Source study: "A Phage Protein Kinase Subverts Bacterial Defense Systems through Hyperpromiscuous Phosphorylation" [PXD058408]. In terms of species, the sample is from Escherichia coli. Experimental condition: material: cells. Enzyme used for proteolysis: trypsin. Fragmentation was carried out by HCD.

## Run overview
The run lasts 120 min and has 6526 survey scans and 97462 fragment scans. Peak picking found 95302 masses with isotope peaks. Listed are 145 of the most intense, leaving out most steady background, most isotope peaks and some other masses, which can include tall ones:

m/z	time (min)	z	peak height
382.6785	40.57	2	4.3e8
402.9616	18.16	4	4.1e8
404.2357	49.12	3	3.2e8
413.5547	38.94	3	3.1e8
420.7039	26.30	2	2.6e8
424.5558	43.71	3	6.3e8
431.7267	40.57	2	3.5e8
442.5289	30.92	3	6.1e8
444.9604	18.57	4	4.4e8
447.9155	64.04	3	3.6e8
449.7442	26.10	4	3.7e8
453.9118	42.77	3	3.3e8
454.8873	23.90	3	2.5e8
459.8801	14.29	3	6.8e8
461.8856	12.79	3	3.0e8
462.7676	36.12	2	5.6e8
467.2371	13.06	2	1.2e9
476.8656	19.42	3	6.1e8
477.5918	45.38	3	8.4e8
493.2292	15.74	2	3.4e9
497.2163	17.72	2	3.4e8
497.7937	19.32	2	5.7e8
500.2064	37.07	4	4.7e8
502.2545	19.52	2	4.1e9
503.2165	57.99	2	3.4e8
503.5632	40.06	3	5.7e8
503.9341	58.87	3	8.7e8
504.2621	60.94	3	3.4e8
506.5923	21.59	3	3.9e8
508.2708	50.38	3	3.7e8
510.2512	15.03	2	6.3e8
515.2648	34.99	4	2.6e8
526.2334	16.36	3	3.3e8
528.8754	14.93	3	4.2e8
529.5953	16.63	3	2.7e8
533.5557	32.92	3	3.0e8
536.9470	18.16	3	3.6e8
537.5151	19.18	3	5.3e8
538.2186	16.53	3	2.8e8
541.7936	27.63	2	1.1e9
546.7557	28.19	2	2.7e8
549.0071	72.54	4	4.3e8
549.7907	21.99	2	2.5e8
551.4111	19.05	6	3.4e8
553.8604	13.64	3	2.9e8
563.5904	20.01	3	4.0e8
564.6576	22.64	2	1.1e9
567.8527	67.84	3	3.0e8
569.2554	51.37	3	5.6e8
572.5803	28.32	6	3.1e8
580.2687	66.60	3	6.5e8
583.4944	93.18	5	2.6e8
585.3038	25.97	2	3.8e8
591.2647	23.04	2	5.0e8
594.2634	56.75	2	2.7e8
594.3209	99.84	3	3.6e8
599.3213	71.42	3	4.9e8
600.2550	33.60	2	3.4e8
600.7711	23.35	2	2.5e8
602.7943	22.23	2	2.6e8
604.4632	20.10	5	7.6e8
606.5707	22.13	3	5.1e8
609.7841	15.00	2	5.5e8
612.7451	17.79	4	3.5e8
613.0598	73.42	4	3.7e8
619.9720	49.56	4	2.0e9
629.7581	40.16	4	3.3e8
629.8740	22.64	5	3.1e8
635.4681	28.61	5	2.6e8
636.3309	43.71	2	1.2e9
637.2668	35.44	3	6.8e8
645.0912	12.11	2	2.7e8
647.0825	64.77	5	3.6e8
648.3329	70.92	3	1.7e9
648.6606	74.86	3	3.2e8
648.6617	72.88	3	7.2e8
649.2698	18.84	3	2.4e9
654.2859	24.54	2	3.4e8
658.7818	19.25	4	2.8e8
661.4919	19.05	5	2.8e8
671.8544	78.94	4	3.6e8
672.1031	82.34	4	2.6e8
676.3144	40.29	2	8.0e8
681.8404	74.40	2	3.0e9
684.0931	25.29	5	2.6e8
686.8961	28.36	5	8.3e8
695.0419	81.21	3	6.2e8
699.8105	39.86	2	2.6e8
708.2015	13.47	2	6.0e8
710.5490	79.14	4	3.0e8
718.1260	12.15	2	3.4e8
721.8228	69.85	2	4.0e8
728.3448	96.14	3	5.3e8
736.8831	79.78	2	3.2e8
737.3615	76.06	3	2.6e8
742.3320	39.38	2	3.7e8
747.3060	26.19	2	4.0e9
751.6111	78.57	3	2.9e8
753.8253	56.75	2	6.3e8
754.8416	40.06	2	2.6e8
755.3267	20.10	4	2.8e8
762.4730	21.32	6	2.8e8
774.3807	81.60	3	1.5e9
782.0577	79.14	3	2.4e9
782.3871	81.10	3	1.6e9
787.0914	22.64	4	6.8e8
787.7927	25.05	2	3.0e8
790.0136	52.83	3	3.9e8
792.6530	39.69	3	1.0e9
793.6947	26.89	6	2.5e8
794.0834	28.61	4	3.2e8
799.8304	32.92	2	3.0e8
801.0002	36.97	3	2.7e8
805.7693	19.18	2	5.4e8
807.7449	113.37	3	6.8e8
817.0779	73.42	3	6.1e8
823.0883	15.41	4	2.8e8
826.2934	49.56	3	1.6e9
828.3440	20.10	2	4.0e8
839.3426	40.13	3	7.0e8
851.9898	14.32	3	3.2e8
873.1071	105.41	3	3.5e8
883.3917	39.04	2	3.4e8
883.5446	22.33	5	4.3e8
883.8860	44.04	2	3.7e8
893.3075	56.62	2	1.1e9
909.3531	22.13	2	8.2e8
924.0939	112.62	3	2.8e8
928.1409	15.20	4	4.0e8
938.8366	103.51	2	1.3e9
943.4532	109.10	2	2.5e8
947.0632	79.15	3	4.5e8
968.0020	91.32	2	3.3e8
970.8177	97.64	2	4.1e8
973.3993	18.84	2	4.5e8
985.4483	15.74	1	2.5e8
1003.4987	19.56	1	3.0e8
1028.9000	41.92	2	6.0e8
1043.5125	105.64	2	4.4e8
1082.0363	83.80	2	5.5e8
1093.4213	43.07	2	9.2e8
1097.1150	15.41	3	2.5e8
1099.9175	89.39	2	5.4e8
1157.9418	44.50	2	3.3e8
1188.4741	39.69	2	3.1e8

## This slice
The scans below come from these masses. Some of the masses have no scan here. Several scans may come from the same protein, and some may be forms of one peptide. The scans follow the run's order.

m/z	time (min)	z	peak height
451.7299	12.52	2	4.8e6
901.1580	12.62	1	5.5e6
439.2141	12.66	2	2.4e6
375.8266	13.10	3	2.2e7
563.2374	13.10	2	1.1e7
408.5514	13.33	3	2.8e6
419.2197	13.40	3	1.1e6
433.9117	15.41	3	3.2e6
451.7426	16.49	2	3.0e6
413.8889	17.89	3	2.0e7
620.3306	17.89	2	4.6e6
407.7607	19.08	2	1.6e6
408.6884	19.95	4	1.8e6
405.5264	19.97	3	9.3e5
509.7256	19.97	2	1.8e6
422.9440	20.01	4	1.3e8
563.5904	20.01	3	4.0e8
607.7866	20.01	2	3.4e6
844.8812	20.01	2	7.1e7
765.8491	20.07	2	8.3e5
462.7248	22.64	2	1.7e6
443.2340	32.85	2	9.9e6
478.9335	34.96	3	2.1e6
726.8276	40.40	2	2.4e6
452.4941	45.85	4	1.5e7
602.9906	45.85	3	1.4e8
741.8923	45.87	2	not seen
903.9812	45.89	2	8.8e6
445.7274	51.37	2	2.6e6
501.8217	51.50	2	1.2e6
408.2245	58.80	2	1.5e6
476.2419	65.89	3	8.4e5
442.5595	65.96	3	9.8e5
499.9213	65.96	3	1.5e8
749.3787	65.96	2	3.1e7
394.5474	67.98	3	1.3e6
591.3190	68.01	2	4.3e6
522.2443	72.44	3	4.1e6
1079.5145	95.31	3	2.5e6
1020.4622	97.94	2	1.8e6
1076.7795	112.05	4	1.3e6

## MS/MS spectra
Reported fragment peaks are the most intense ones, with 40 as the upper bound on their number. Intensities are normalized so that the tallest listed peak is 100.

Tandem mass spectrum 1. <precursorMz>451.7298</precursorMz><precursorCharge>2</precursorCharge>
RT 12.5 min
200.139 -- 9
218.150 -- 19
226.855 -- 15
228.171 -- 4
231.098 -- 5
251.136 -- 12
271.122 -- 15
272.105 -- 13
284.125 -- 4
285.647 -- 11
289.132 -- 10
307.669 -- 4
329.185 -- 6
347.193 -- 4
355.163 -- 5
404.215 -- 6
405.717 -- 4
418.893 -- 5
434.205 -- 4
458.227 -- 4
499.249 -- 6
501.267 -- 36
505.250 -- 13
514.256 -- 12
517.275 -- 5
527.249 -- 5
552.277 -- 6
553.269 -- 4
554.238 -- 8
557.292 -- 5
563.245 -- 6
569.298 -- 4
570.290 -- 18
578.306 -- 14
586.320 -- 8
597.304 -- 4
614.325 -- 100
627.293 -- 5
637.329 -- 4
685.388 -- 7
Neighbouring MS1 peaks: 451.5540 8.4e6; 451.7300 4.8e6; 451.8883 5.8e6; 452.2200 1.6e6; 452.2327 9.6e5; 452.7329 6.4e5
Annotation:
mz,ion
517.28,y5
614.33,y6
307.67,y6^2+
289.13,b2
597.30,y6-17
271.12,b2-18
272.11,b2-17
Match: C(cam)KPTSPGR
Conf.: medium, 80%

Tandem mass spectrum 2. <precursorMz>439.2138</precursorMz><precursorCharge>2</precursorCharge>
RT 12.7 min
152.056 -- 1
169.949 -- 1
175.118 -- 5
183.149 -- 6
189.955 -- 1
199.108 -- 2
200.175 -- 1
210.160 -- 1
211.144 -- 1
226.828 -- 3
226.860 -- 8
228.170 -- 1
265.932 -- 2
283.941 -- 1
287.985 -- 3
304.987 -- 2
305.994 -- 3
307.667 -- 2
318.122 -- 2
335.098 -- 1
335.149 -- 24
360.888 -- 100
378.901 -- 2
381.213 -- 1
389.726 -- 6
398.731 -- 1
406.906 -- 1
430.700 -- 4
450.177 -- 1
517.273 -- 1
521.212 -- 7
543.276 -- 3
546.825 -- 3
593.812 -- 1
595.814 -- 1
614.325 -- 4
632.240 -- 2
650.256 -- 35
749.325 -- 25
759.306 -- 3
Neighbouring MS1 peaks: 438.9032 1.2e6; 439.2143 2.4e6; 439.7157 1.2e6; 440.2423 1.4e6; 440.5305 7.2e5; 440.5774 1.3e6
Annotation:
mz,ion
175.12,y1
335.15,y2
450.18,y3
521.21,y4
650.26,y5
749.33,y6
228.17,b2
543.28,b5
318.12,y2-17
632.24,y5-18
210.16,b2-18
211.14,b2-17
200.18,a2
430.70,precursor-17^2+
Match: KVEADC(cam)R
Conf.: high, 99%

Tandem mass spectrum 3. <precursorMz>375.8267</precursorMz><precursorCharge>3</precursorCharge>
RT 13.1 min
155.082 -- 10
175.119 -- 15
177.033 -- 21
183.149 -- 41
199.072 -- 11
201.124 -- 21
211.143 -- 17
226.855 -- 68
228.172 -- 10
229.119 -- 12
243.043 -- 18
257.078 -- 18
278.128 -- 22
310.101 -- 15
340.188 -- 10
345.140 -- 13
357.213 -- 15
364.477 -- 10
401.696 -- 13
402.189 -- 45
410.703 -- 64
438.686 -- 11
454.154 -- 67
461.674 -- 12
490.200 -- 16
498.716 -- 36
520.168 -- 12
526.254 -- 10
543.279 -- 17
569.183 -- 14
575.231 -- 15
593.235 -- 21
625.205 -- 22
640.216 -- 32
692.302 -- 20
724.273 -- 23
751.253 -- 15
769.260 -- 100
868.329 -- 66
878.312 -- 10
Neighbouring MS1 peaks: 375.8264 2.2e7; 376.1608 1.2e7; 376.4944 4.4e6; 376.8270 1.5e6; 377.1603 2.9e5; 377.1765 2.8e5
Against scan 2, the neutral mass is about 248.05 Da heavier. The peaks in common include that scan's b2, b5 and y1. Moved by the same mass: scan 2's y4 to 769.26.
Annotation:
mz,ion
175.12,y1
769.26,y4
228.17,b2
357.21,b3
543.28,b5
751.25,y4-18
211.14,b2-17
340.19,b3-17
526.25,b5-17
Match: KVEADC(gsh)R
Conf.: fairly high, 85%

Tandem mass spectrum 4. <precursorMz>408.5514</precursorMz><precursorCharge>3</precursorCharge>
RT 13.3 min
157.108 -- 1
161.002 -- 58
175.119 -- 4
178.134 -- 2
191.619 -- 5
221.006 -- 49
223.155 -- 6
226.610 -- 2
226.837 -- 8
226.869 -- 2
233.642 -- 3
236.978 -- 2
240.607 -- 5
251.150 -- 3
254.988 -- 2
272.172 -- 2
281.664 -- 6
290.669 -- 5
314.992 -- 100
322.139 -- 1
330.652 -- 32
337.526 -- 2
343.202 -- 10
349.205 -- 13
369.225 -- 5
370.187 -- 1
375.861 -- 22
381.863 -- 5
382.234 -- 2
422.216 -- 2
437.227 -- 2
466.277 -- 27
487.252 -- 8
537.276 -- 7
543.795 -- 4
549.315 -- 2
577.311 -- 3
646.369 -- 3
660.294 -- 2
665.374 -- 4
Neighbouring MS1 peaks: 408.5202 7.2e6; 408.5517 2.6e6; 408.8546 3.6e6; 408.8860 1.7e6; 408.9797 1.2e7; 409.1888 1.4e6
Annotation:
mz,ion
175.12,y1
537.28,y4
665.37,y5
487.25,y9^2+
543.80,y10^2+
251.15,b2
422.22,b5
157.11,y1-18
223.16,a2
Match: HIGGGHKQAYR
Conf.: fairly high, 90%

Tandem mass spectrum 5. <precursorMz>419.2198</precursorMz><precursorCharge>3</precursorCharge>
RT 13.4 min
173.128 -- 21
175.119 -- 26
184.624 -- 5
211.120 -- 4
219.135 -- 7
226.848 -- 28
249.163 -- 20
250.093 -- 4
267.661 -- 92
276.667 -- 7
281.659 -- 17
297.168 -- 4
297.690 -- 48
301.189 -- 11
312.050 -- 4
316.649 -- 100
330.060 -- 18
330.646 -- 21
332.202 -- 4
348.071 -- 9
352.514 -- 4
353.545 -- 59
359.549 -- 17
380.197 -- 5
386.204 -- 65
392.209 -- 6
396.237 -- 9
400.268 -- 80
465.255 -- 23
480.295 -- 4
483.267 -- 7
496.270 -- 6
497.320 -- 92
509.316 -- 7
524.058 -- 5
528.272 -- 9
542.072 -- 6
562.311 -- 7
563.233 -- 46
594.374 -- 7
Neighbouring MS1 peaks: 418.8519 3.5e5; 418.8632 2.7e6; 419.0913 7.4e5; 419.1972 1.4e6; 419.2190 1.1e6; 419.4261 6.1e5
Annotation: no ion series assigned
Match: no reliable match

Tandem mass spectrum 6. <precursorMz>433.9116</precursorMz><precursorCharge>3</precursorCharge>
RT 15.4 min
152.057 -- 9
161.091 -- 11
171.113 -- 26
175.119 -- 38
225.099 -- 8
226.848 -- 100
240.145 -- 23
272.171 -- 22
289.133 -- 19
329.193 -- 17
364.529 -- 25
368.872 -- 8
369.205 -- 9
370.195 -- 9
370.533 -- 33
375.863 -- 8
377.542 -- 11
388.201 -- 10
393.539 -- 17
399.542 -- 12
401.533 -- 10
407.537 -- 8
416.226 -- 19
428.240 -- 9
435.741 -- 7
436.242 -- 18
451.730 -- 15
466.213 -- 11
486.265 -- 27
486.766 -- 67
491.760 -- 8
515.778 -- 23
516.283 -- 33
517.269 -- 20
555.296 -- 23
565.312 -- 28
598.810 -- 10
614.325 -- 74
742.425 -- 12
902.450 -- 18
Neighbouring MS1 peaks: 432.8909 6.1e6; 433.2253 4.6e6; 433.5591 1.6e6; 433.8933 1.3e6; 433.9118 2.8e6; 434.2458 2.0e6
Annotation:
mz,ion
175.12,y1
329.19,y3
416.23,y4
517.27,y5
614.33,y6
742.43,y7
902.45,y8
451.73,y8^2+
515.78,y9^2+
565.31,y10^2+
171.11,b2
428.24,precursor-17^3+
388.20,internal VKC(cam)
Match: AVVKC(cam)KPTSPGR
Conf.: high, 99%

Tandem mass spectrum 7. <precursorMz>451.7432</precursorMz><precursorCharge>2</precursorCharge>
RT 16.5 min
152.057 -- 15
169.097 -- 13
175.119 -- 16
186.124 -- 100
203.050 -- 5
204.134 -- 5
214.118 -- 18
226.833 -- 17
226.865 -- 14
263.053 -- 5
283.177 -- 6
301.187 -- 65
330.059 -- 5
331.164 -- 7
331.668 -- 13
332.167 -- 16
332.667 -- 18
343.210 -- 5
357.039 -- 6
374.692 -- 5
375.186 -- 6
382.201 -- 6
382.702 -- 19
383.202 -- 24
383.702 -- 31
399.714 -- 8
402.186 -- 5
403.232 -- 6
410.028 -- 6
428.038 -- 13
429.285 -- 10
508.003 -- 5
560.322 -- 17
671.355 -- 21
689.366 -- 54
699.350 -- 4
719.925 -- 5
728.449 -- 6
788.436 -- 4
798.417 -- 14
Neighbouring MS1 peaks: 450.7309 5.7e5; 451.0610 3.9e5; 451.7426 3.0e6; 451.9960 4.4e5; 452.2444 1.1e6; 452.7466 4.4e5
Annotation:
mz,ion
204.13,y2
301.19,y3
429.29,y4
560.32,y5
689.37,y6
788.44,y7
214.12,b2
699.35,b6
283.18,y3-18
671.36,y6-18
186.12,a2
Match: NVEMKPGK
Conf.: high, 99%

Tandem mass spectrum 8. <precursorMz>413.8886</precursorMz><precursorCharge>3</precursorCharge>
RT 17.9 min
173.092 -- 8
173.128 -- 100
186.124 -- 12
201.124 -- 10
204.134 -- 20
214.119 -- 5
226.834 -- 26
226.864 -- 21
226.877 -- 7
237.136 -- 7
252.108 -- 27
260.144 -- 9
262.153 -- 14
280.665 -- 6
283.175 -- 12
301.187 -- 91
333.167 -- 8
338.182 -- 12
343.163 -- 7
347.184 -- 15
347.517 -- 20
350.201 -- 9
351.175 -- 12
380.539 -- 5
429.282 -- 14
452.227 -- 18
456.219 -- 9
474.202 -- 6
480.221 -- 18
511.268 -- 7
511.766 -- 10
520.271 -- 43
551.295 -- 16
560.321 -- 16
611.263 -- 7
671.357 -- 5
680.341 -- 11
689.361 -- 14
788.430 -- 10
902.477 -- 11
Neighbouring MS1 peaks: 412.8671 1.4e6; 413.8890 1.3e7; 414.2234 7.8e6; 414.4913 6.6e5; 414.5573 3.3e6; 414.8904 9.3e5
Against scan 7, the neutral mass is about 337.17 Da heavier. Recurring here: that scan's y2, y3, y4, y5, y6 and y7. Shifted by that mass: that scan's b2 to 551.30 (b5 here).
Annotation:
mz,ion
204.13,y2
301.19,y3
429.28,y4
560.32,y5
280.67,y5^2+
689.36,y6
788.43,y7
902.48,y8
520.27,y9^2+
347.18,y9^3+
201.12,b2
338.18,b3
452.23,b4
551.30,b5
680.34,b6
186.12,y2-18
283.18,y3-18
671.36,y6-18
511.27,y9-18^2+
173.13,a2
214.12,internal NV
237.14,internal VH
252.11,internal HN
260.14,internal MK
343.16,internal NVE
351.18,internal VHN
474.20,internal NVEM
480.22,internal HNVE
347.52,y9^3+ 13C
Match: TVHNVEMKPGK
Conf.: high, 99%

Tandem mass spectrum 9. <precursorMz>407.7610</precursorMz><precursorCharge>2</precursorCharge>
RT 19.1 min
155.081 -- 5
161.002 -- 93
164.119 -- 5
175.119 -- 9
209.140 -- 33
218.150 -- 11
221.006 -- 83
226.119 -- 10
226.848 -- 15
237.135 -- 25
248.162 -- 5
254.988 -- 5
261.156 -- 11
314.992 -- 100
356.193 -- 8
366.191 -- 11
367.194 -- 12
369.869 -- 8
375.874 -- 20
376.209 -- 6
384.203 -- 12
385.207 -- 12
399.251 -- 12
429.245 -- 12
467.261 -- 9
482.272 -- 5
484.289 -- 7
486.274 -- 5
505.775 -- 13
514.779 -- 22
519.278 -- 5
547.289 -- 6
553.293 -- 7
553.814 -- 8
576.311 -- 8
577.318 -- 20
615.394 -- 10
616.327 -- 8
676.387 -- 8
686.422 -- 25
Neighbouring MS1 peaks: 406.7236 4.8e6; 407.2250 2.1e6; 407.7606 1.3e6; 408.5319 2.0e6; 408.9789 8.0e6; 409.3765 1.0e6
Annotation:
mz,ion
218.15,y2
615.39,y6
686.42,y7
484.29,b5
467.26,b5-17
399.25,precursor-17^2+
Match: KAGNLIAK
Conf.: fairly high, 90%

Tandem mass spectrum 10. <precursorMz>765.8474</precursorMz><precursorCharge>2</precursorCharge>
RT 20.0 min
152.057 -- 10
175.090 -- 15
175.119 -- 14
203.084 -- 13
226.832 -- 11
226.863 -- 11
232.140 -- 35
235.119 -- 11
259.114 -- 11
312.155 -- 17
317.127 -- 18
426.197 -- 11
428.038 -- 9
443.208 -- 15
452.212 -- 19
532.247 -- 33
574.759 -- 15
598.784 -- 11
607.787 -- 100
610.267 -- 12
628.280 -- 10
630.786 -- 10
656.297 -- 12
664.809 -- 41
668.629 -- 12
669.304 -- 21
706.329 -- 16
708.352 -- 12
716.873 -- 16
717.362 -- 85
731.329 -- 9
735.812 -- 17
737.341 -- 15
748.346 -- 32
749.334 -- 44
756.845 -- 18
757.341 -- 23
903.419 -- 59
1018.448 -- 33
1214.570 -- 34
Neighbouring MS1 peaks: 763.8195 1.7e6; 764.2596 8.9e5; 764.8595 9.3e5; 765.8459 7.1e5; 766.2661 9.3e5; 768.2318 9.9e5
Annotation:
mz,ion
175.12,y1
232.14,y2
532.25,y6
669.30,y7
903.42,y9
452.21,y9^2+
1018.45,y10
1214.57,y12
607.79,y12^2+
664.81,y13^2+
203.08,b2
317.13,b3
628.28,b6
748.35,y8-18
749.33,y8-17
443.21,y9-18^2+
598.78,y12-18^2+
656.30,y13-17^2+
610.27,b6-18
175.09,a2
756.85,precursor-18^2+
757.34,precursor-17^2+
235.12,internal HP
312.16,internal PVD
426.20,internal NPVD
Match: AMNPVDHPHGGGEGR
Conf.: high, 99%

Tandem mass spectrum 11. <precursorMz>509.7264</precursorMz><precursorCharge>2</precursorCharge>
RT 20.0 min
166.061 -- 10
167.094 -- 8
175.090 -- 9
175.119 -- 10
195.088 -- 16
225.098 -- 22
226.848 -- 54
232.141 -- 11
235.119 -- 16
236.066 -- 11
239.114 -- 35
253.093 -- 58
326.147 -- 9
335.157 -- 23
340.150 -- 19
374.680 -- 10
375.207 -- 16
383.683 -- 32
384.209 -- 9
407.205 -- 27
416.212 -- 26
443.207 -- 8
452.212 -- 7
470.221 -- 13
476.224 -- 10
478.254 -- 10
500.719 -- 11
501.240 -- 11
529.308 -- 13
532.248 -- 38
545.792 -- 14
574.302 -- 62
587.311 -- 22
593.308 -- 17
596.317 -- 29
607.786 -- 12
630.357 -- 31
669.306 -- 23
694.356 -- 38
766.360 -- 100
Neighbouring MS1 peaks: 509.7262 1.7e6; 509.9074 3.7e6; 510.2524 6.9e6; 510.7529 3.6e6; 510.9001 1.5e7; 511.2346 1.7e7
Against scan 10, this peptide measures about 512.24 Da lighter. Shared peaks include that scan's y1, y2, y6, y7 and y9^2+.
Annotation:
mz,ion
175.12,y1
232.14,y2
532.25,y6
669.31,y7
335.16,y7^2+
766.36,y8
383.68,y8^2+
452.21,y9^2+
253.09,b2
374.68,y8-18^2+
443.21,y9-18^2+
225.10,a2
500.72,precursor-18^2+
167.09,internal HG-28
195.09,internal HG
235.12,internal HP
Match: DHPHGGGEGR
Conf.: high, 99%

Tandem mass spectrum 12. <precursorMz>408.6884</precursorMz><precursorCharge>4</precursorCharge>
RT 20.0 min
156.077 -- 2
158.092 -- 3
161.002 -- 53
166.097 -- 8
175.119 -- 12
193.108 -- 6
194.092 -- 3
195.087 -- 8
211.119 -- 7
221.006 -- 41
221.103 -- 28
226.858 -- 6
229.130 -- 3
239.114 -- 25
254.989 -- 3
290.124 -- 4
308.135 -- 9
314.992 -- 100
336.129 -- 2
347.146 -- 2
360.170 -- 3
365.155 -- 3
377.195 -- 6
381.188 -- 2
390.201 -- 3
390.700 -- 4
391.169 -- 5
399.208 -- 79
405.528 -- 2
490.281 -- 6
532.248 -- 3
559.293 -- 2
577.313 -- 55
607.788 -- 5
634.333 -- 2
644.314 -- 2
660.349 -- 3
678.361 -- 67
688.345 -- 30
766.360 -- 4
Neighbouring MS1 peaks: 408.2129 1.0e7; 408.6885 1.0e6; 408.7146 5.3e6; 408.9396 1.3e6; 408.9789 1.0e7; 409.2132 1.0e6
Relative to scan 10, the neutral mass is about 101.04 Da heavier. Shared peaks include that scan's y1, y6 and y12^2+.
Annotation:
mz,ion
175.12,y1
532.25,y6
766.36,y8
607.79,y12^2+
405.53,y12^3+
158.09,y1-17
Match: TAMNPVDHPHGGGEGR
Conf.: low, 60%

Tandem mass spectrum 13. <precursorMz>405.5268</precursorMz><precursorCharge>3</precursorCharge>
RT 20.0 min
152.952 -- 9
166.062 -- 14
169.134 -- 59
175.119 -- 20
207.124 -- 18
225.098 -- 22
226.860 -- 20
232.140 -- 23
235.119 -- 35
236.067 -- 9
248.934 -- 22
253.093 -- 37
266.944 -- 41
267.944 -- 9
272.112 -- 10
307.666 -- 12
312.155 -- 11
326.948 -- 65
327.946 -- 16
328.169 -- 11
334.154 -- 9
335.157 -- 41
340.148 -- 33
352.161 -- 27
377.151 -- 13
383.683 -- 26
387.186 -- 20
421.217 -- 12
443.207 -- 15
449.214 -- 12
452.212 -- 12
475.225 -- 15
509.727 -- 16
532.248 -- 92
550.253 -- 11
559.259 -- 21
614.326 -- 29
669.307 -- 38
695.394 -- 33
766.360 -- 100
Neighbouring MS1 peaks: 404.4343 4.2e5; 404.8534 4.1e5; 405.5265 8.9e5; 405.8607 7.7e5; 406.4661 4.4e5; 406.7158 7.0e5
Relative to scan 11, this peptide measures about 196.12 Da heavier. The two peak together, so the shorter may have broken off the longer in the ion source. Shared peaks include that scan's y1, y2, y6, y7, y7^2+, y8, y8^2+ and y9^2+. Moved by the same mass: scan 11's b2 to 449.21 (b4 here).
Annotation:
mz,ion
175.12,y1
232.14,y2
475.23,y5
532.25,y6
669.31,y7
335.16,y7^2+
766.36,y8
383.68,y8^2+
452.21,y9^2+
509.73,y10^2+
559.26,y11^2+
312.16,b3
449.21,b4
443.21,y9-18^2+
550.25,y11-18^2+
169.13,a2
421.22,a4
207.12,internal HP-28
225.10,internal DH-28
235.12,internal HP
253.09,internal DH
352.16,internal VDH
Match: PVDHPHGGGEGR
Conf.: high, 99%

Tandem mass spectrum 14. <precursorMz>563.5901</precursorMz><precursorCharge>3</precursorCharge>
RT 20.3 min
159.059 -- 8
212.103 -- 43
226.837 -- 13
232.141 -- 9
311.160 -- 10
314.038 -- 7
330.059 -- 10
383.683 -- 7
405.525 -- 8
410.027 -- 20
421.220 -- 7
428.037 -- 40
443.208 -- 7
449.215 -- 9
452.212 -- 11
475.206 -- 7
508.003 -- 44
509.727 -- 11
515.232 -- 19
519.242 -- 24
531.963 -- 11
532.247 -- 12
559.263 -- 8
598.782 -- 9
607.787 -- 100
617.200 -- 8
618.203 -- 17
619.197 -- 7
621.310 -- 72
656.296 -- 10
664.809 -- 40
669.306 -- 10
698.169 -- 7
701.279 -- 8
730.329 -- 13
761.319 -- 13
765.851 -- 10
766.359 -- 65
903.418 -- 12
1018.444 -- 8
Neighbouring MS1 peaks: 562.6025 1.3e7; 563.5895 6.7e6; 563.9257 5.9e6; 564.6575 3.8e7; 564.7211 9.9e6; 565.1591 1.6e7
Relative to scan 10, the neutral mass is about 158.07 Da heavier. Shared peaks include scan 10's y2, y6, y7, y9, y9^2+, y10, y12^2+ and y13^2+.
Annotation:
mz,ion
232.14,y2
532.25,y6
669.31,y7
766.36,y8
383.68,y8^2+
903.42,y9
452.21,y9^2+
1018.44,y10
509.73,y10^2+
559.26,y11^2+
607.79,y12^2+
664.81,y13^2+
730.33,y14^2+
765.85,y15^2+
443.21,y9-18^2+
598.78,y12-18^2+
656.30,y13-17^2+
212.10,b3-18
449.22,internal PVDH
Match: GTAMNPVDHPHGGGEGR
Conf.: high, 99%

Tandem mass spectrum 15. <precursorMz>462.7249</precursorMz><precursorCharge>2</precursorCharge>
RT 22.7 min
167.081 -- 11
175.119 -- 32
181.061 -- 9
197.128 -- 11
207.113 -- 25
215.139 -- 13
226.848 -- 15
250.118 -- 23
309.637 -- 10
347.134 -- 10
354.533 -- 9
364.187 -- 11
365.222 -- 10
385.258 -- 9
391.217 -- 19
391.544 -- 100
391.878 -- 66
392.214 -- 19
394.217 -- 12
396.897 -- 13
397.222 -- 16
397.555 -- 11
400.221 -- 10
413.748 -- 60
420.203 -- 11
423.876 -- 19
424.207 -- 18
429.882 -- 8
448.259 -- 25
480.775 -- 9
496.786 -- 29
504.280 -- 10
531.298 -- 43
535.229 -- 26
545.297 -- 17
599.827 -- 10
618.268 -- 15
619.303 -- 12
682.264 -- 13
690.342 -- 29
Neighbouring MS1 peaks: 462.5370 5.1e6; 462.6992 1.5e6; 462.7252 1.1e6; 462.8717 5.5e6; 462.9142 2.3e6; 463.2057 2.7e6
Annotation:
mz,ion
175.12,y1
504.28,y4
619.30,y5
690.34,y6
207.11,a2
Match: AYADTVER
Conf.: fairly high, 90%

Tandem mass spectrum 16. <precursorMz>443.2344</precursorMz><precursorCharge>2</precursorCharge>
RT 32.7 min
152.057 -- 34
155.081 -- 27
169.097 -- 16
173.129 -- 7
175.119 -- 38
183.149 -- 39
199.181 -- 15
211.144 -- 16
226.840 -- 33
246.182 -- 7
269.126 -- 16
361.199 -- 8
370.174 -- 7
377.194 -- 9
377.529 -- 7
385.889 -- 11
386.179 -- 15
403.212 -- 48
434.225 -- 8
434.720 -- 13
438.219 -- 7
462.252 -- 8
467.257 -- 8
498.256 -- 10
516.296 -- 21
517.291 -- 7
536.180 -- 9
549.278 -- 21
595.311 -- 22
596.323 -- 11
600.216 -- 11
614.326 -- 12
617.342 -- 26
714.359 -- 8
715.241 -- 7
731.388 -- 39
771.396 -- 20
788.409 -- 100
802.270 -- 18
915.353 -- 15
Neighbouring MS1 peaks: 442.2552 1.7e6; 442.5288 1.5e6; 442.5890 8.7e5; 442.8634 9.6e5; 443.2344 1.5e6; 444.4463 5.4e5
Annotation:
mz,ion
175.12,y1
403.21,y3
516.30,y4
617.34,y5
731.39,y6
788.41,y7
155.08,b2
269.13,b3
370.17,b4
714.36,y6-17
434.23,precursor-18^2+
434.72,precursor-17^2+
183.15,internal LP-28
211.14,internal LP
Match: PGNTLPMR
Conf.: high, 99%

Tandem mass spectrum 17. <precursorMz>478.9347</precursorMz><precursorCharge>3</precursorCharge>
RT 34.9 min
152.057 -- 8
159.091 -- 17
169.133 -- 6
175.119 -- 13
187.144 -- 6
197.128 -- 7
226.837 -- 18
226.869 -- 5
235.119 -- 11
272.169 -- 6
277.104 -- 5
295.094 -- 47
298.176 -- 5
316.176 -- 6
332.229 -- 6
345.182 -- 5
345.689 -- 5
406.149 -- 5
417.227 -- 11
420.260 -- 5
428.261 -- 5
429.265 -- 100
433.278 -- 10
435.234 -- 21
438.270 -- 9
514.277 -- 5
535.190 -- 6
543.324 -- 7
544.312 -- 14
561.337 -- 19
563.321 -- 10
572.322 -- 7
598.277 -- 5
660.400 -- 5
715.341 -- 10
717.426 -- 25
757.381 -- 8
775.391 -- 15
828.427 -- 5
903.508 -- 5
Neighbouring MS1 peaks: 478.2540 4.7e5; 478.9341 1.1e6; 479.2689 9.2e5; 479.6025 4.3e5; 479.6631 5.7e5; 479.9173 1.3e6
Annotation:
mz,ion
332.23,y3
433.28,y4
561.34,y5
660.40,y6
717.43,y7
903.51,y8
235.12,b2
435.23,b4
775.39,b7
543.32,y5-18
544.31,y5-17
272.17,y5-18^2+
316.18,b3-18
417.23,b4-18
514.28,b5-18
757.38,b7-18
298.18,internal PVT
159.09,immonium W
Match: HPVTPWGVQTKGK
Conf.: high, 99%

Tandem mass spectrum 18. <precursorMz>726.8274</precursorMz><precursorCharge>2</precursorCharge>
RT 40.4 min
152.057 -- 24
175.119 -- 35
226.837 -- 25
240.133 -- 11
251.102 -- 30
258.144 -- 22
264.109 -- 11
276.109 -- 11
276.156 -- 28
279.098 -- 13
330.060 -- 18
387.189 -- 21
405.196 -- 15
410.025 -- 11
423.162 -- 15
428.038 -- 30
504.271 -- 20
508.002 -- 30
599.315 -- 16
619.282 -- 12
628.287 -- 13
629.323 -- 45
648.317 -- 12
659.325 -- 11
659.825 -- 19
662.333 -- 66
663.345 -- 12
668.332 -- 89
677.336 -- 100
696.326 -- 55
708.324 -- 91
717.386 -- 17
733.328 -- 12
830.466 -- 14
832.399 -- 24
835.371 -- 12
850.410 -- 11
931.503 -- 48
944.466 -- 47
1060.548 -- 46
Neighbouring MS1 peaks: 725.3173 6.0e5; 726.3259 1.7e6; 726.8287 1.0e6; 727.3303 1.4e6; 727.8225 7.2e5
Annotation:
mz,ion
944.47,y9
279.10,b2
258.14,y2-17
251.10,a2
Match: N(deam)YETPDAVEASQK
Conf.: low, 40%

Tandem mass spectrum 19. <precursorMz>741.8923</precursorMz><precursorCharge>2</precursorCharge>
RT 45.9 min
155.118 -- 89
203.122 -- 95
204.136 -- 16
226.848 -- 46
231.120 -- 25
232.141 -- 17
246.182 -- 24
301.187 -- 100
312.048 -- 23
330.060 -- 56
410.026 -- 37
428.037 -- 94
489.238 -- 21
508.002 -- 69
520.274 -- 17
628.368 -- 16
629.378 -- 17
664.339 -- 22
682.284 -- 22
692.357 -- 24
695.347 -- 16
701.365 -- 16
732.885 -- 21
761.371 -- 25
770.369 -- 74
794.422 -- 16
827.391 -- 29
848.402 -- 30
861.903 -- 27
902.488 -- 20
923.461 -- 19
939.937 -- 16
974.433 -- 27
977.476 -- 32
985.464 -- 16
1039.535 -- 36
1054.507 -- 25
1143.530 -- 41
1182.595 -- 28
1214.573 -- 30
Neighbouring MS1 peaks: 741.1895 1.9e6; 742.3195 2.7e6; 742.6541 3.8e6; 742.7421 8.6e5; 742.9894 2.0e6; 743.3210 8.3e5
Against scan 8, the neutral mass is about 243.13 Da heavier. Recurring here: that scan's y2, y3, y8 and y9^2+. Moved by the same mass: scan 8's b4 to 695.35 (b7 here), b5 to 794.42 (b8 here), b6 to 923.46 (b9 here).
Annotation:
mz,ion
204.14,y2
301.19,y3
902.49,y8
1039.54,y9
520.27,y9^2+
692.36,y13^2+
695.35,b7
794.42,b8
923.46,b9
1054.51,b10
1182.60,b11
732.89,precursor-18^2+
Match: VGSTVHNVEMKPGK
Conf.: high, 99%

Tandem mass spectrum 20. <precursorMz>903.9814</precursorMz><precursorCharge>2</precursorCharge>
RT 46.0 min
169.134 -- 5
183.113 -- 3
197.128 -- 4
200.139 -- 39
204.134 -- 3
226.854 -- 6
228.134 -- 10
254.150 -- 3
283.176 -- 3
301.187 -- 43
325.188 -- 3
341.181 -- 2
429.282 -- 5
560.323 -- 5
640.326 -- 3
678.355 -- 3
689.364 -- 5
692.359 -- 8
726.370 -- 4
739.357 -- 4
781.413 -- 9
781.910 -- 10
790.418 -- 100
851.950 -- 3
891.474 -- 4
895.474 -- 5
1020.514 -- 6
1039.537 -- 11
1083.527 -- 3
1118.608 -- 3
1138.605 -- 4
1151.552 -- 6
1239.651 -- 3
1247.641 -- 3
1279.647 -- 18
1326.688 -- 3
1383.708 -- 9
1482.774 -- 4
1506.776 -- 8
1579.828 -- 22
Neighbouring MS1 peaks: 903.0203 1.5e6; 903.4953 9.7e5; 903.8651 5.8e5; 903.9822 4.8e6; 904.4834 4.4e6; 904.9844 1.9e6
Relative to scan 19, the neutral mass is about 324.18 Da heavier. Recurring here: scan 19's y2, y3, y9 and y13^2+. Shifted by that mass: that scan's b9 to 1247.64 (b12 here), b11 to 1506.78 (b14 here).
Annotation:
mz,ion
204.13,y2
301.19,y3
429.28,y4
560.32,y5
689.36,y6
1039.54,y9
1138.61,y10
1239.65,y11
1326.69,y12
1383.71,y13
692.36,y13^2+
1482.77,y14
1579.83,y15
790.42,y15^2+
228.13,b2
325.19,b3
1247.64,b12
1506.78,b14
283.18,y3-18
781.41,y15-18^2+
781.91,y15-17^2+
200.14,a2
895.47,precursor-17^2+
169.13,internal PV-28
197.13,internal PV
254.15,internal PVG
341.18,internal PVGS
Match: NIPVGSTVHNVEMKPGK
Conf.: high, 99%

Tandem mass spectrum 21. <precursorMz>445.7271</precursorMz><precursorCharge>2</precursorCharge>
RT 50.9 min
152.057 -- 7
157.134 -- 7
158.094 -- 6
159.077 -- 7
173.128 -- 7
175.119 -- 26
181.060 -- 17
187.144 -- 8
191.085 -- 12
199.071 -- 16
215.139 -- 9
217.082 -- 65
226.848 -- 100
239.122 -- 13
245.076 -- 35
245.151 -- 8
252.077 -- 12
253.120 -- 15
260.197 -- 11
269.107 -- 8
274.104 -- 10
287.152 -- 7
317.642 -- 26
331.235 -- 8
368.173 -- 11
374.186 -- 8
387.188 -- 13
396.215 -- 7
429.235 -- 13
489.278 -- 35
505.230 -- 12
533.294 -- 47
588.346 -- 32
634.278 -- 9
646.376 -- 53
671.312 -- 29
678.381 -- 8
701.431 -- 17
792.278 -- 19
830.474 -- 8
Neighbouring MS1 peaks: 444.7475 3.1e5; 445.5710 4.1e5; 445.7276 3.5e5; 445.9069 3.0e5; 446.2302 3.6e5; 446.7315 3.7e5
Annotation:
mz,ion
260.20,y2
331.24,y3
533.29,y5
646.38,y6
245.08,b2
429.24,y4-17
217.08,a2
274.10,internal SDA
387.19,internal LSDA
Match: DELSDALK
Conf.: high, 98%
Likely co-fragmented peptide: HMVHELVSNLR, 3+, precursor 445.57. Ions: y1 175.12, b2 269.11, b3 368.17, y4 489.28, b4 505.23, y5 588.35, b5 634.28, y6 701.43, y7 830.47

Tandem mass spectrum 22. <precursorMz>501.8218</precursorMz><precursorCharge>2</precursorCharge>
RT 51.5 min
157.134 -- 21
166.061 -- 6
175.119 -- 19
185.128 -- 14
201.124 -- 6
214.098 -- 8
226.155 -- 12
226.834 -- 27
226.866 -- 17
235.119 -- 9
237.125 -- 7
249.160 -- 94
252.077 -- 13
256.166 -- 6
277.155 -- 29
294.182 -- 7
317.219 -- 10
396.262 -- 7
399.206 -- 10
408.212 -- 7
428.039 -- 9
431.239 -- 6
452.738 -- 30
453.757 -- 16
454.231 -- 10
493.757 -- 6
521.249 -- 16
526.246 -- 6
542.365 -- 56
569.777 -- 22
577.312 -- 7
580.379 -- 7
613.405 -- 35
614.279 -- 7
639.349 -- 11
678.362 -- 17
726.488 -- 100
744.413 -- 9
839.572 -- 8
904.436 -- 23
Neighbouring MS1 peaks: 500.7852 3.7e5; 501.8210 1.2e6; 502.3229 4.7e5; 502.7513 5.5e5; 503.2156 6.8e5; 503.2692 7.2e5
Annotation:
mz,ion
317.22,y3
542.37,y5
613.41,y6
726.49,y7
839.57,y8
277.16,b2
249.16,a2
157.13,internal LA-28
185.13,internal LA
226.16,internal PK
396.26,internal PKGL
Match: YILAPKGLK
Conf.: high, 99%

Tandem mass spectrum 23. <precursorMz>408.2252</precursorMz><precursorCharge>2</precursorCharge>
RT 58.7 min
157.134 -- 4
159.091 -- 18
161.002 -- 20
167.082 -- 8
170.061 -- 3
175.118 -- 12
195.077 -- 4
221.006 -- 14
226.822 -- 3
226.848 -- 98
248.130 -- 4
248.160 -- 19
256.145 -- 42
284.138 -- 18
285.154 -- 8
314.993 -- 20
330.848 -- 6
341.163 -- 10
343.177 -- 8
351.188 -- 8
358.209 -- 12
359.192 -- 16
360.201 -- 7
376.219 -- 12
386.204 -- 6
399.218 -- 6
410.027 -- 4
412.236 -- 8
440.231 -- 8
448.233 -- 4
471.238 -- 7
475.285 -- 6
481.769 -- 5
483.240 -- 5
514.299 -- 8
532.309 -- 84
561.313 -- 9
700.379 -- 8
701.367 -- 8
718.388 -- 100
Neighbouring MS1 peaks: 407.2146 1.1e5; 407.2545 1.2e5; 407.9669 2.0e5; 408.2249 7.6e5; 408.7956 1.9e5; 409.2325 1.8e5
Annotation:
mz,ion
248.16,y2
376.22,y3
475.29,y4
532.31,y5
718.39,y6
284.14,b2
341.16,b3
440.23,b4
358.21,y3-18
359.19,y3-17
514.30,y5-18
700.38,y6-18
701.37,y6-17
351.19,y6-17^2+
256.15,a2
412.24,a4
399.22,precursor-18^2+
285.15,internal GVQ
343.18,internal WGV
386.20,internal GVQT
471.24,internal WGVQ
159.09,immonium W
Match: PWGVQTK
Conf.: high, 99%

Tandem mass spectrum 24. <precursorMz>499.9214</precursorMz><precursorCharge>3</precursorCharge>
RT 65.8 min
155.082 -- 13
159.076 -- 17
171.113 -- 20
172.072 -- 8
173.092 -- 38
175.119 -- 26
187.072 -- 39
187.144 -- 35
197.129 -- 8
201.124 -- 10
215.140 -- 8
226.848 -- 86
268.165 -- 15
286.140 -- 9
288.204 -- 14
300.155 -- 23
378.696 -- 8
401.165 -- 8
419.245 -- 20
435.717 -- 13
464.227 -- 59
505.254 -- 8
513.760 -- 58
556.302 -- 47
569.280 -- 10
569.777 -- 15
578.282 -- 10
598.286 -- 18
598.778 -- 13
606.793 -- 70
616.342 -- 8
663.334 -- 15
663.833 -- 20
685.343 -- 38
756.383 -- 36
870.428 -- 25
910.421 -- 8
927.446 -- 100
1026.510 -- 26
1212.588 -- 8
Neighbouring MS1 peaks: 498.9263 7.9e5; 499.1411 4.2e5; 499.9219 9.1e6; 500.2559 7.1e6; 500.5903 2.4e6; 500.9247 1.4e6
Annotation:
mz,ion
175.12,y1
288.20,y2
419.25,y3
556.30,y4
685.34,y5
756.38,y6
378.70,y6^2+
870.43,y7
435.72,y7^2+
927.45,y8
464.23,y8^2+
1026.51,y9
513.76,y9^2+
578.28,y10^2+
1212.59,y11
606.79,y11^2+
663.33,y12^2+
173.09,b2
910.42,y8-17
569.28,y10-18^2+
598.29,y11-17^2+
155.08,b2-18
268.17,b3-18
159.08,internal GE-28
171.11,internal LG
172.07,internal GN
187.07,internal GE
187.14,internal TL-28
197.13,internal TL-18
215.14,internal TL
286.14,internal GEV
300.16,internal LGE
663.83,y12^2+ 13C
Match: ATLGEVGNAEHMLR
Conf.: high, 99%

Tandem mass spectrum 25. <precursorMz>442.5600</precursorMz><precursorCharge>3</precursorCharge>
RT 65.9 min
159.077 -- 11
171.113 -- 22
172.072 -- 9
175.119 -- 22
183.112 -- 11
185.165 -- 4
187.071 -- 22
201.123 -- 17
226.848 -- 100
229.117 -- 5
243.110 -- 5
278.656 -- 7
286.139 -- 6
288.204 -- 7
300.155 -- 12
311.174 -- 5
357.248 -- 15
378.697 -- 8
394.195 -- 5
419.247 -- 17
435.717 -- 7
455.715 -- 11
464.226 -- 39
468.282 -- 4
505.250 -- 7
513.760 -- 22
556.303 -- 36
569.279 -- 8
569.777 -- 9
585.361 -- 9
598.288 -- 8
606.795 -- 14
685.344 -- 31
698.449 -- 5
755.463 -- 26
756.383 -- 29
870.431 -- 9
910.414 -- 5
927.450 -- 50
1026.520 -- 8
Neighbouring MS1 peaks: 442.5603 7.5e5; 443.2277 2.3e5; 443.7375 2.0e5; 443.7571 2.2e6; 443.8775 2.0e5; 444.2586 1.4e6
Relative to scan 24, the neutral mass is about 172.08 Da lighter. The two peak together, so the shorter may have broken off the longer in the ion source. Shared peaks include that scan's y6^2+, y7, y7^2+, y8, y8^2+, y9, y9^2+ and y11^2+.
Annotation:
mz,ion
175.12,y1
288.20,y2
419.25,y3
556.30,y4
278.66,y4^2+
685.34,y5
756.38,y6
378.70,y6^2+
870.43,y7
435.72,y7^2+
927.45,y8
464.23,y8^2+
1026.52,y9
513.76,y9^2+
606.80,y11^2+
171.11,b2
300.16,b3
910.41,y8-17
455.72,y8-17^2+
505.25,y9-17^2+
569.28,y10-18^2+
569.78,y10-17^2+
598.29,y11-17^2+
159.08,internal GE-28
172.07,internal GN
187.07,internal GE
201.12,internal EV-28
229.12,internal EV
243.11,internal GNA
286.14,internal GEV
Match: LGEVGNAEHMLR
Conf.: high, 99%

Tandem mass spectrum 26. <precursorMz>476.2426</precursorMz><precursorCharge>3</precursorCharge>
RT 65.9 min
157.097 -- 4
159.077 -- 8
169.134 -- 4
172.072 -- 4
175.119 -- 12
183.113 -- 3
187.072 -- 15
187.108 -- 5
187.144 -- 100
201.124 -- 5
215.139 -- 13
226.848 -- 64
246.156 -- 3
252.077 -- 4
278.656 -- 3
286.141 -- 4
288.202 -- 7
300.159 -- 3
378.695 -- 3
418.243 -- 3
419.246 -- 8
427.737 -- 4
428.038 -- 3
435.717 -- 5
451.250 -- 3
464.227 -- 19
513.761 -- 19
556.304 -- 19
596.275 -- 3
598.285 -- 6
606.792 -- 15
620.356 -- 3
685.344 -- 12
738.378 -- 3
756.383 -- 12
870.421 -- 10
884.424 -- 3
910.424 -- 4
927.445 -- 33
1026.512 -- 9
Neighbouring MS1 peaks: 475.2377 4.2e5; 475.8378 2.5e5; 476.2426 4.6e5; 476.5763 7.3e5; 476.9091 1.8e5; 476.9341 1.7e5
Against scan 24, this peptide measures about 71.04 Da lighter. Recurring here: scan 24's y6^2+, y7, y7^2+, y8, y8^2+, y9, y9^2+ and y11^2+.
Annotation:
mz,ion
175.12,y1
288.20,y2
419.25,y3
556.30,y4
278.66,y4^2+
685.34,y5
756.38,y6
378.70,y6^2+
870.42,y7
435.72,y7^2+
927.45,y8
464.23,y8^2+
1026.51,y9
513.76,y9^2+
606.79,y11^2+
215.14,b2
738.38,y6-18
910.42,y8-17
598.29,y11-17^2+
187.14,a2
157.10,internal VG
159.08,internal GE-28
172.07,internal GN
187.07,internal GE
286.14,internal GEV
Match: TLGEVGNAEHMLR
Conf.: high, 99%

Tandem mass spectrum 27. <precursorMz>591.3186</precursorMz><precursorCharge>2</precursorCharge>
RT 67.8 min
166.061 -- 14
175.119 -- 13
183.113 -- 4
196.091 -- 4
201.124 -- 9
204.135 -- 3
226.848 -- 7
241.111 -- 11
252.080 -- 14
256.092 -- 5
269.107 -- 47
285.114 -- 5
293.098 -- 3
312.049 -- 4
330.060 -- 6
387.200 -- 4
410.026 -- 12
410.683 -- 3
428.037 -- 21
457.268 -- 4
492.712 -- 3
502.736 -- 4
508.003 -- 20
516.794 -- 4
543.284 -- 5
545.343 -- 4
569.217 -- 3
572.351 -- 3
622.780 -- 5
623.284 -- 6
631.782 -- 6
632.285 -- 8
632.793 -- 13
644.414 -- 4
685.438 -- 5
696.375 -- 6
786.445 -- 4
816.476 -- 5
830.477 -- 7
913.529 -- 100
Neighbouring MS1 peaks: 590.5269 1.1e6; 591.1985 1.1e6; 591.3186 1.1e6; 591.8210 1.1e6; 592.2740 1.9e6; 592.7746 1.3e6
Annotation:
mz,ion
175.12,y1
572.35,y5
685.44,y6
816.48,y7
913.53,y8
457.27,y8^2+
269.11,b2
241.11,a2
Match: MHPMLNIAVR
Conf.: high, 99%

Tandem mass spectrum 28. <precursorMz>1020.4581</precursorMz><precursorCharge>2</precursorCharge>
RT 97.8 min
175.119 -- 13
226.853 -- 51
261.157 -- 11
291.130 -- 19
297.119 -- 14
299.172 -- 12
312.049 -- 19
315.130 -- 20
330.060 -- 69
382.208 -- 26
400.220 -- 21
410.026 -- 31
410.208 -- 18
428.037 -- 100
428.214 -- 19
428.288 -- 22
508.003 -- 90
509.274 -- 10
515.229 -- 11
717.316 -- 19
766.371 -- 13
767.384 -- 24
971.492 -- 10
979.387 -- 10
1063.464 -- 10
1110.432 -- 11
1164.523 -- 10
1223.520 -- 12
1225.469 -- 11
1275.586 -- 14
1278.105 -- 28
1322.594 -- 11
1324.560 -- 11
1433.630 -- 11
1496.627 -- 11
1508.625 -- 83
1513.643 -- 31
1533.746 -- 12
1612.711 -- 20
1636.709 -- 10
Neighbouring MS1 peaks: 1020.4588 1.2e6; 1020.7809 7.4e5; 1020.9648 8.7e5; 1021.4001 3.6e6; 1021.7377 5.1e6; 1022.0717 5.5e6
Annotation:
mz,ion
291.13,y3
1063.46,y10
1164.52,y11
1513.64,y14
1612.71,y15
315.13,b4
428.21,b5
1636.71,b16
1496.63,y14-17
297.12,b4-18
410.21,b5-18
509.27,b6-18
400.22,a5
299.17,internal AGGI
Match: EAGGIVSDFTGGHNYMLTGN
Conf.: fairly high, 90%

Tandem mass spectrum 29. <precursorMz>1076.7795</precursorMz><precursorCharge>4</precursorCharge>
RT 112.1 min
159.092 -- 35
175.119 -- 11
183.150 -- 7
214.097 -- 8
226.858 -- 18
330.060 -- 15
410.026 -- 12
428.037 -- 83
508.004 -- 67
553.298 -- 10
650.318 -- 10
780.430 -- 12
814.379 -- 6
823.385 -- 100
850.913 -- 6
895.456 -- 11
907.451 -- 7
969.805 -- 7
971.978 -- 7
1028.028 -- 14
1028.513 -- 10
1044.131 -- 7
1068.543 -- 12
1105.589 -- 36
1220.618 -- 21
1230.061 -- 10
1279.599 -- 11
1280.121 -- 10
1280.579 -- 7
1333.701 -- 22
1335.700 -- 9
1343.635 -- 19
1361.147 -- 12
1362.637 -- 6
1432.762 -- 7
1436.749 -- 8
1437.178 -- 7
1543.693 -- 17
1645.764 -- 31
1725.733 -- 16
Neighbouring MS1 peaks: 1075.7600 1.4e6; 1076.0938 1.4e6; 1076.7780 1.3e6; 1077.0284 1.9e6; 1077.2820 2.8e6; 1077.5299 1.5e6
Annotation:
mz,ion
780.43,y7
895.46,y8
1105.59,y10
553.30,y10^2+
1220.62,y11
1333.70,y12
1432.76,y13
850.91,b15^2+
907.45,b16^2+
971.98,b17^2+
1230.06,b22^2+
1279.60,b23^2+
1343.64,b24^2+
159.09,immonium W
Match: KSYPQHTIITEESGELEGTDQDVQWVIDPLDGTTNFIK
Conf.: fairly high, 90%

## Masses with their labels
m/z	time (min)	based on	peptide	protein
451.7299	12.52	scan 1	C(cam)KPTSPGR (uncertain)	rplB, if the peptide is right
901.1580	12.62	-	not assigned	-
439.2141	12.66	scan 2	KVEADC(cam)R	rplB
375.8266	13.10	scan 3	KVEADC(gsh)R	rplB
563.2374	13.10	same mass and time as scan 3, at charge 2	KVEADC(gsh)R	rplB
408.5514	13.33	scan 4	HIGGGHKQAYR	rplB
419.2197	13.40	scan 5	not assigned	-
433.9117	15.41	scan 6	AVVKC(cam)KPTSPGR	rplB
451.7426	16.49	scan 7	NVEMKPGK	rplB
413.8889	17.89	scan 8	TVHNVEMKPGK	rplB
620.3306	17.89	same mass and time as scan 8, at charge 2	TVHNVEMKPGK	rplB
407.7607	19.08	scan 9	KAGNLIAK	suhB
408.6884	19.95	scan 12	TAMNPVDHPHGGGEGR (uncertain)	rplB, if the peptide is right
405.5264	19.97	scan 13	PVDHPHGGGEGR	rplB
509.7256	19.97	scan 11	DHPHGGGEGR	rplB
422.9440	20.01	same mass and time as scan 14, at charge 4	GTAMNPVDHPHGGGEGR	rplB
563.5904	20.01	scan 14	GTAMNPVDHPHGGGEGR	rplB
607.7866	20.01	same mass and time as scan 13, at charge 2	PVDHPHGGGEGR	rplB
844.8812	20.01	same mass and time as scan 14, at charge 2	GTAMNPVDHPHGGGEGR	rplB
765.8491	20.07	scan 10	AMNPVDHPHGGGEGR	rplB
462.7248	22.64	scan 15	AYADTVER	minD
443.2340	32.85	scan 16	PGNTLPMR	rplB
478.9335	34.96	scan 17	HPVTPWGVQTKGK	rplB
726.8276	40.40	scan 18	N(deam)YETPDAVEASQK (only a guess)	suhB, if the peptide is right
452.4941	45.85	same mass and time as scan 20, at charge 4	NIPVGSTVHNVEMKPGK	rplB
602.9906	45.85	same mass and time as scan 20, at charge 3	NIPVGSTVHNVEMKPGK	rplB
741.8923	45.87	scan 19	VGSTVHNVEMKPGK	rplB
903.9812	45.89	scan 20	NIPVGSTVHNVEMKPGK	rplB
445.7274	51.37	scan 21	DELSDALK	suhB
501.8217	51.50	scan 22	YILAPKGLK	rplB
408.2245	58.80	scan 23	PWGVQTK	rplB
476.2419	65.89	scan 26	TLGEVGNAEHMLR	rplB
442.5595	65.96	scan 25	LGEVGNAEHMLR	rplB
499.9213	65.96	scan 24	ATLGEVGNAEHMLR	rplB
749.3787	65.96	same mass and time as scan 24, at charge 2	ATLGEVGNAEHMLR	rplB
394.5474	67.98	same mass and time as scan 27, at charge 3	MHPMLNIAVR	suhB
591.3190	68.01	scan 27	MHPMLNIAVR	suhB
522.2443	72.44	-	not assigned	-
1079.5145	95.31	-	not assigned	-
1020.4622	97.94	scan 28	EAGGIVSDFTGGHNYMLTGN	suhB
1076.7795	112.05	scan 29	KSYPQHTIITEESGELEGTDQDVQWVIDPLDGTTNFIK	suhB

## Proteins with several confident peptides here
- Scans 2, 3, 4, 6, 7, 8, 10, 11, 13, 14, 16, 17, 19, 20, 22, 23, 24, 25 and 26: 18 peptides of Large ribosomal subunit protein uL2 (rplB, P60424). These scans cover residues 2-13, 53-63, 103-111, 126-150, 183-203, 222-238 and 243-255 of its 273 residues. Scans 1 and 12 may belong here too.
- Scans 9, 21, 27, 28 and 29: 5 peptides of Nus factor SuhB (suhB, P0ADG6). These scans cover residues 1-10, 14-21, 57-94, 222-241 and 259-266 of its 267 residues. Scan 18 may belong here too.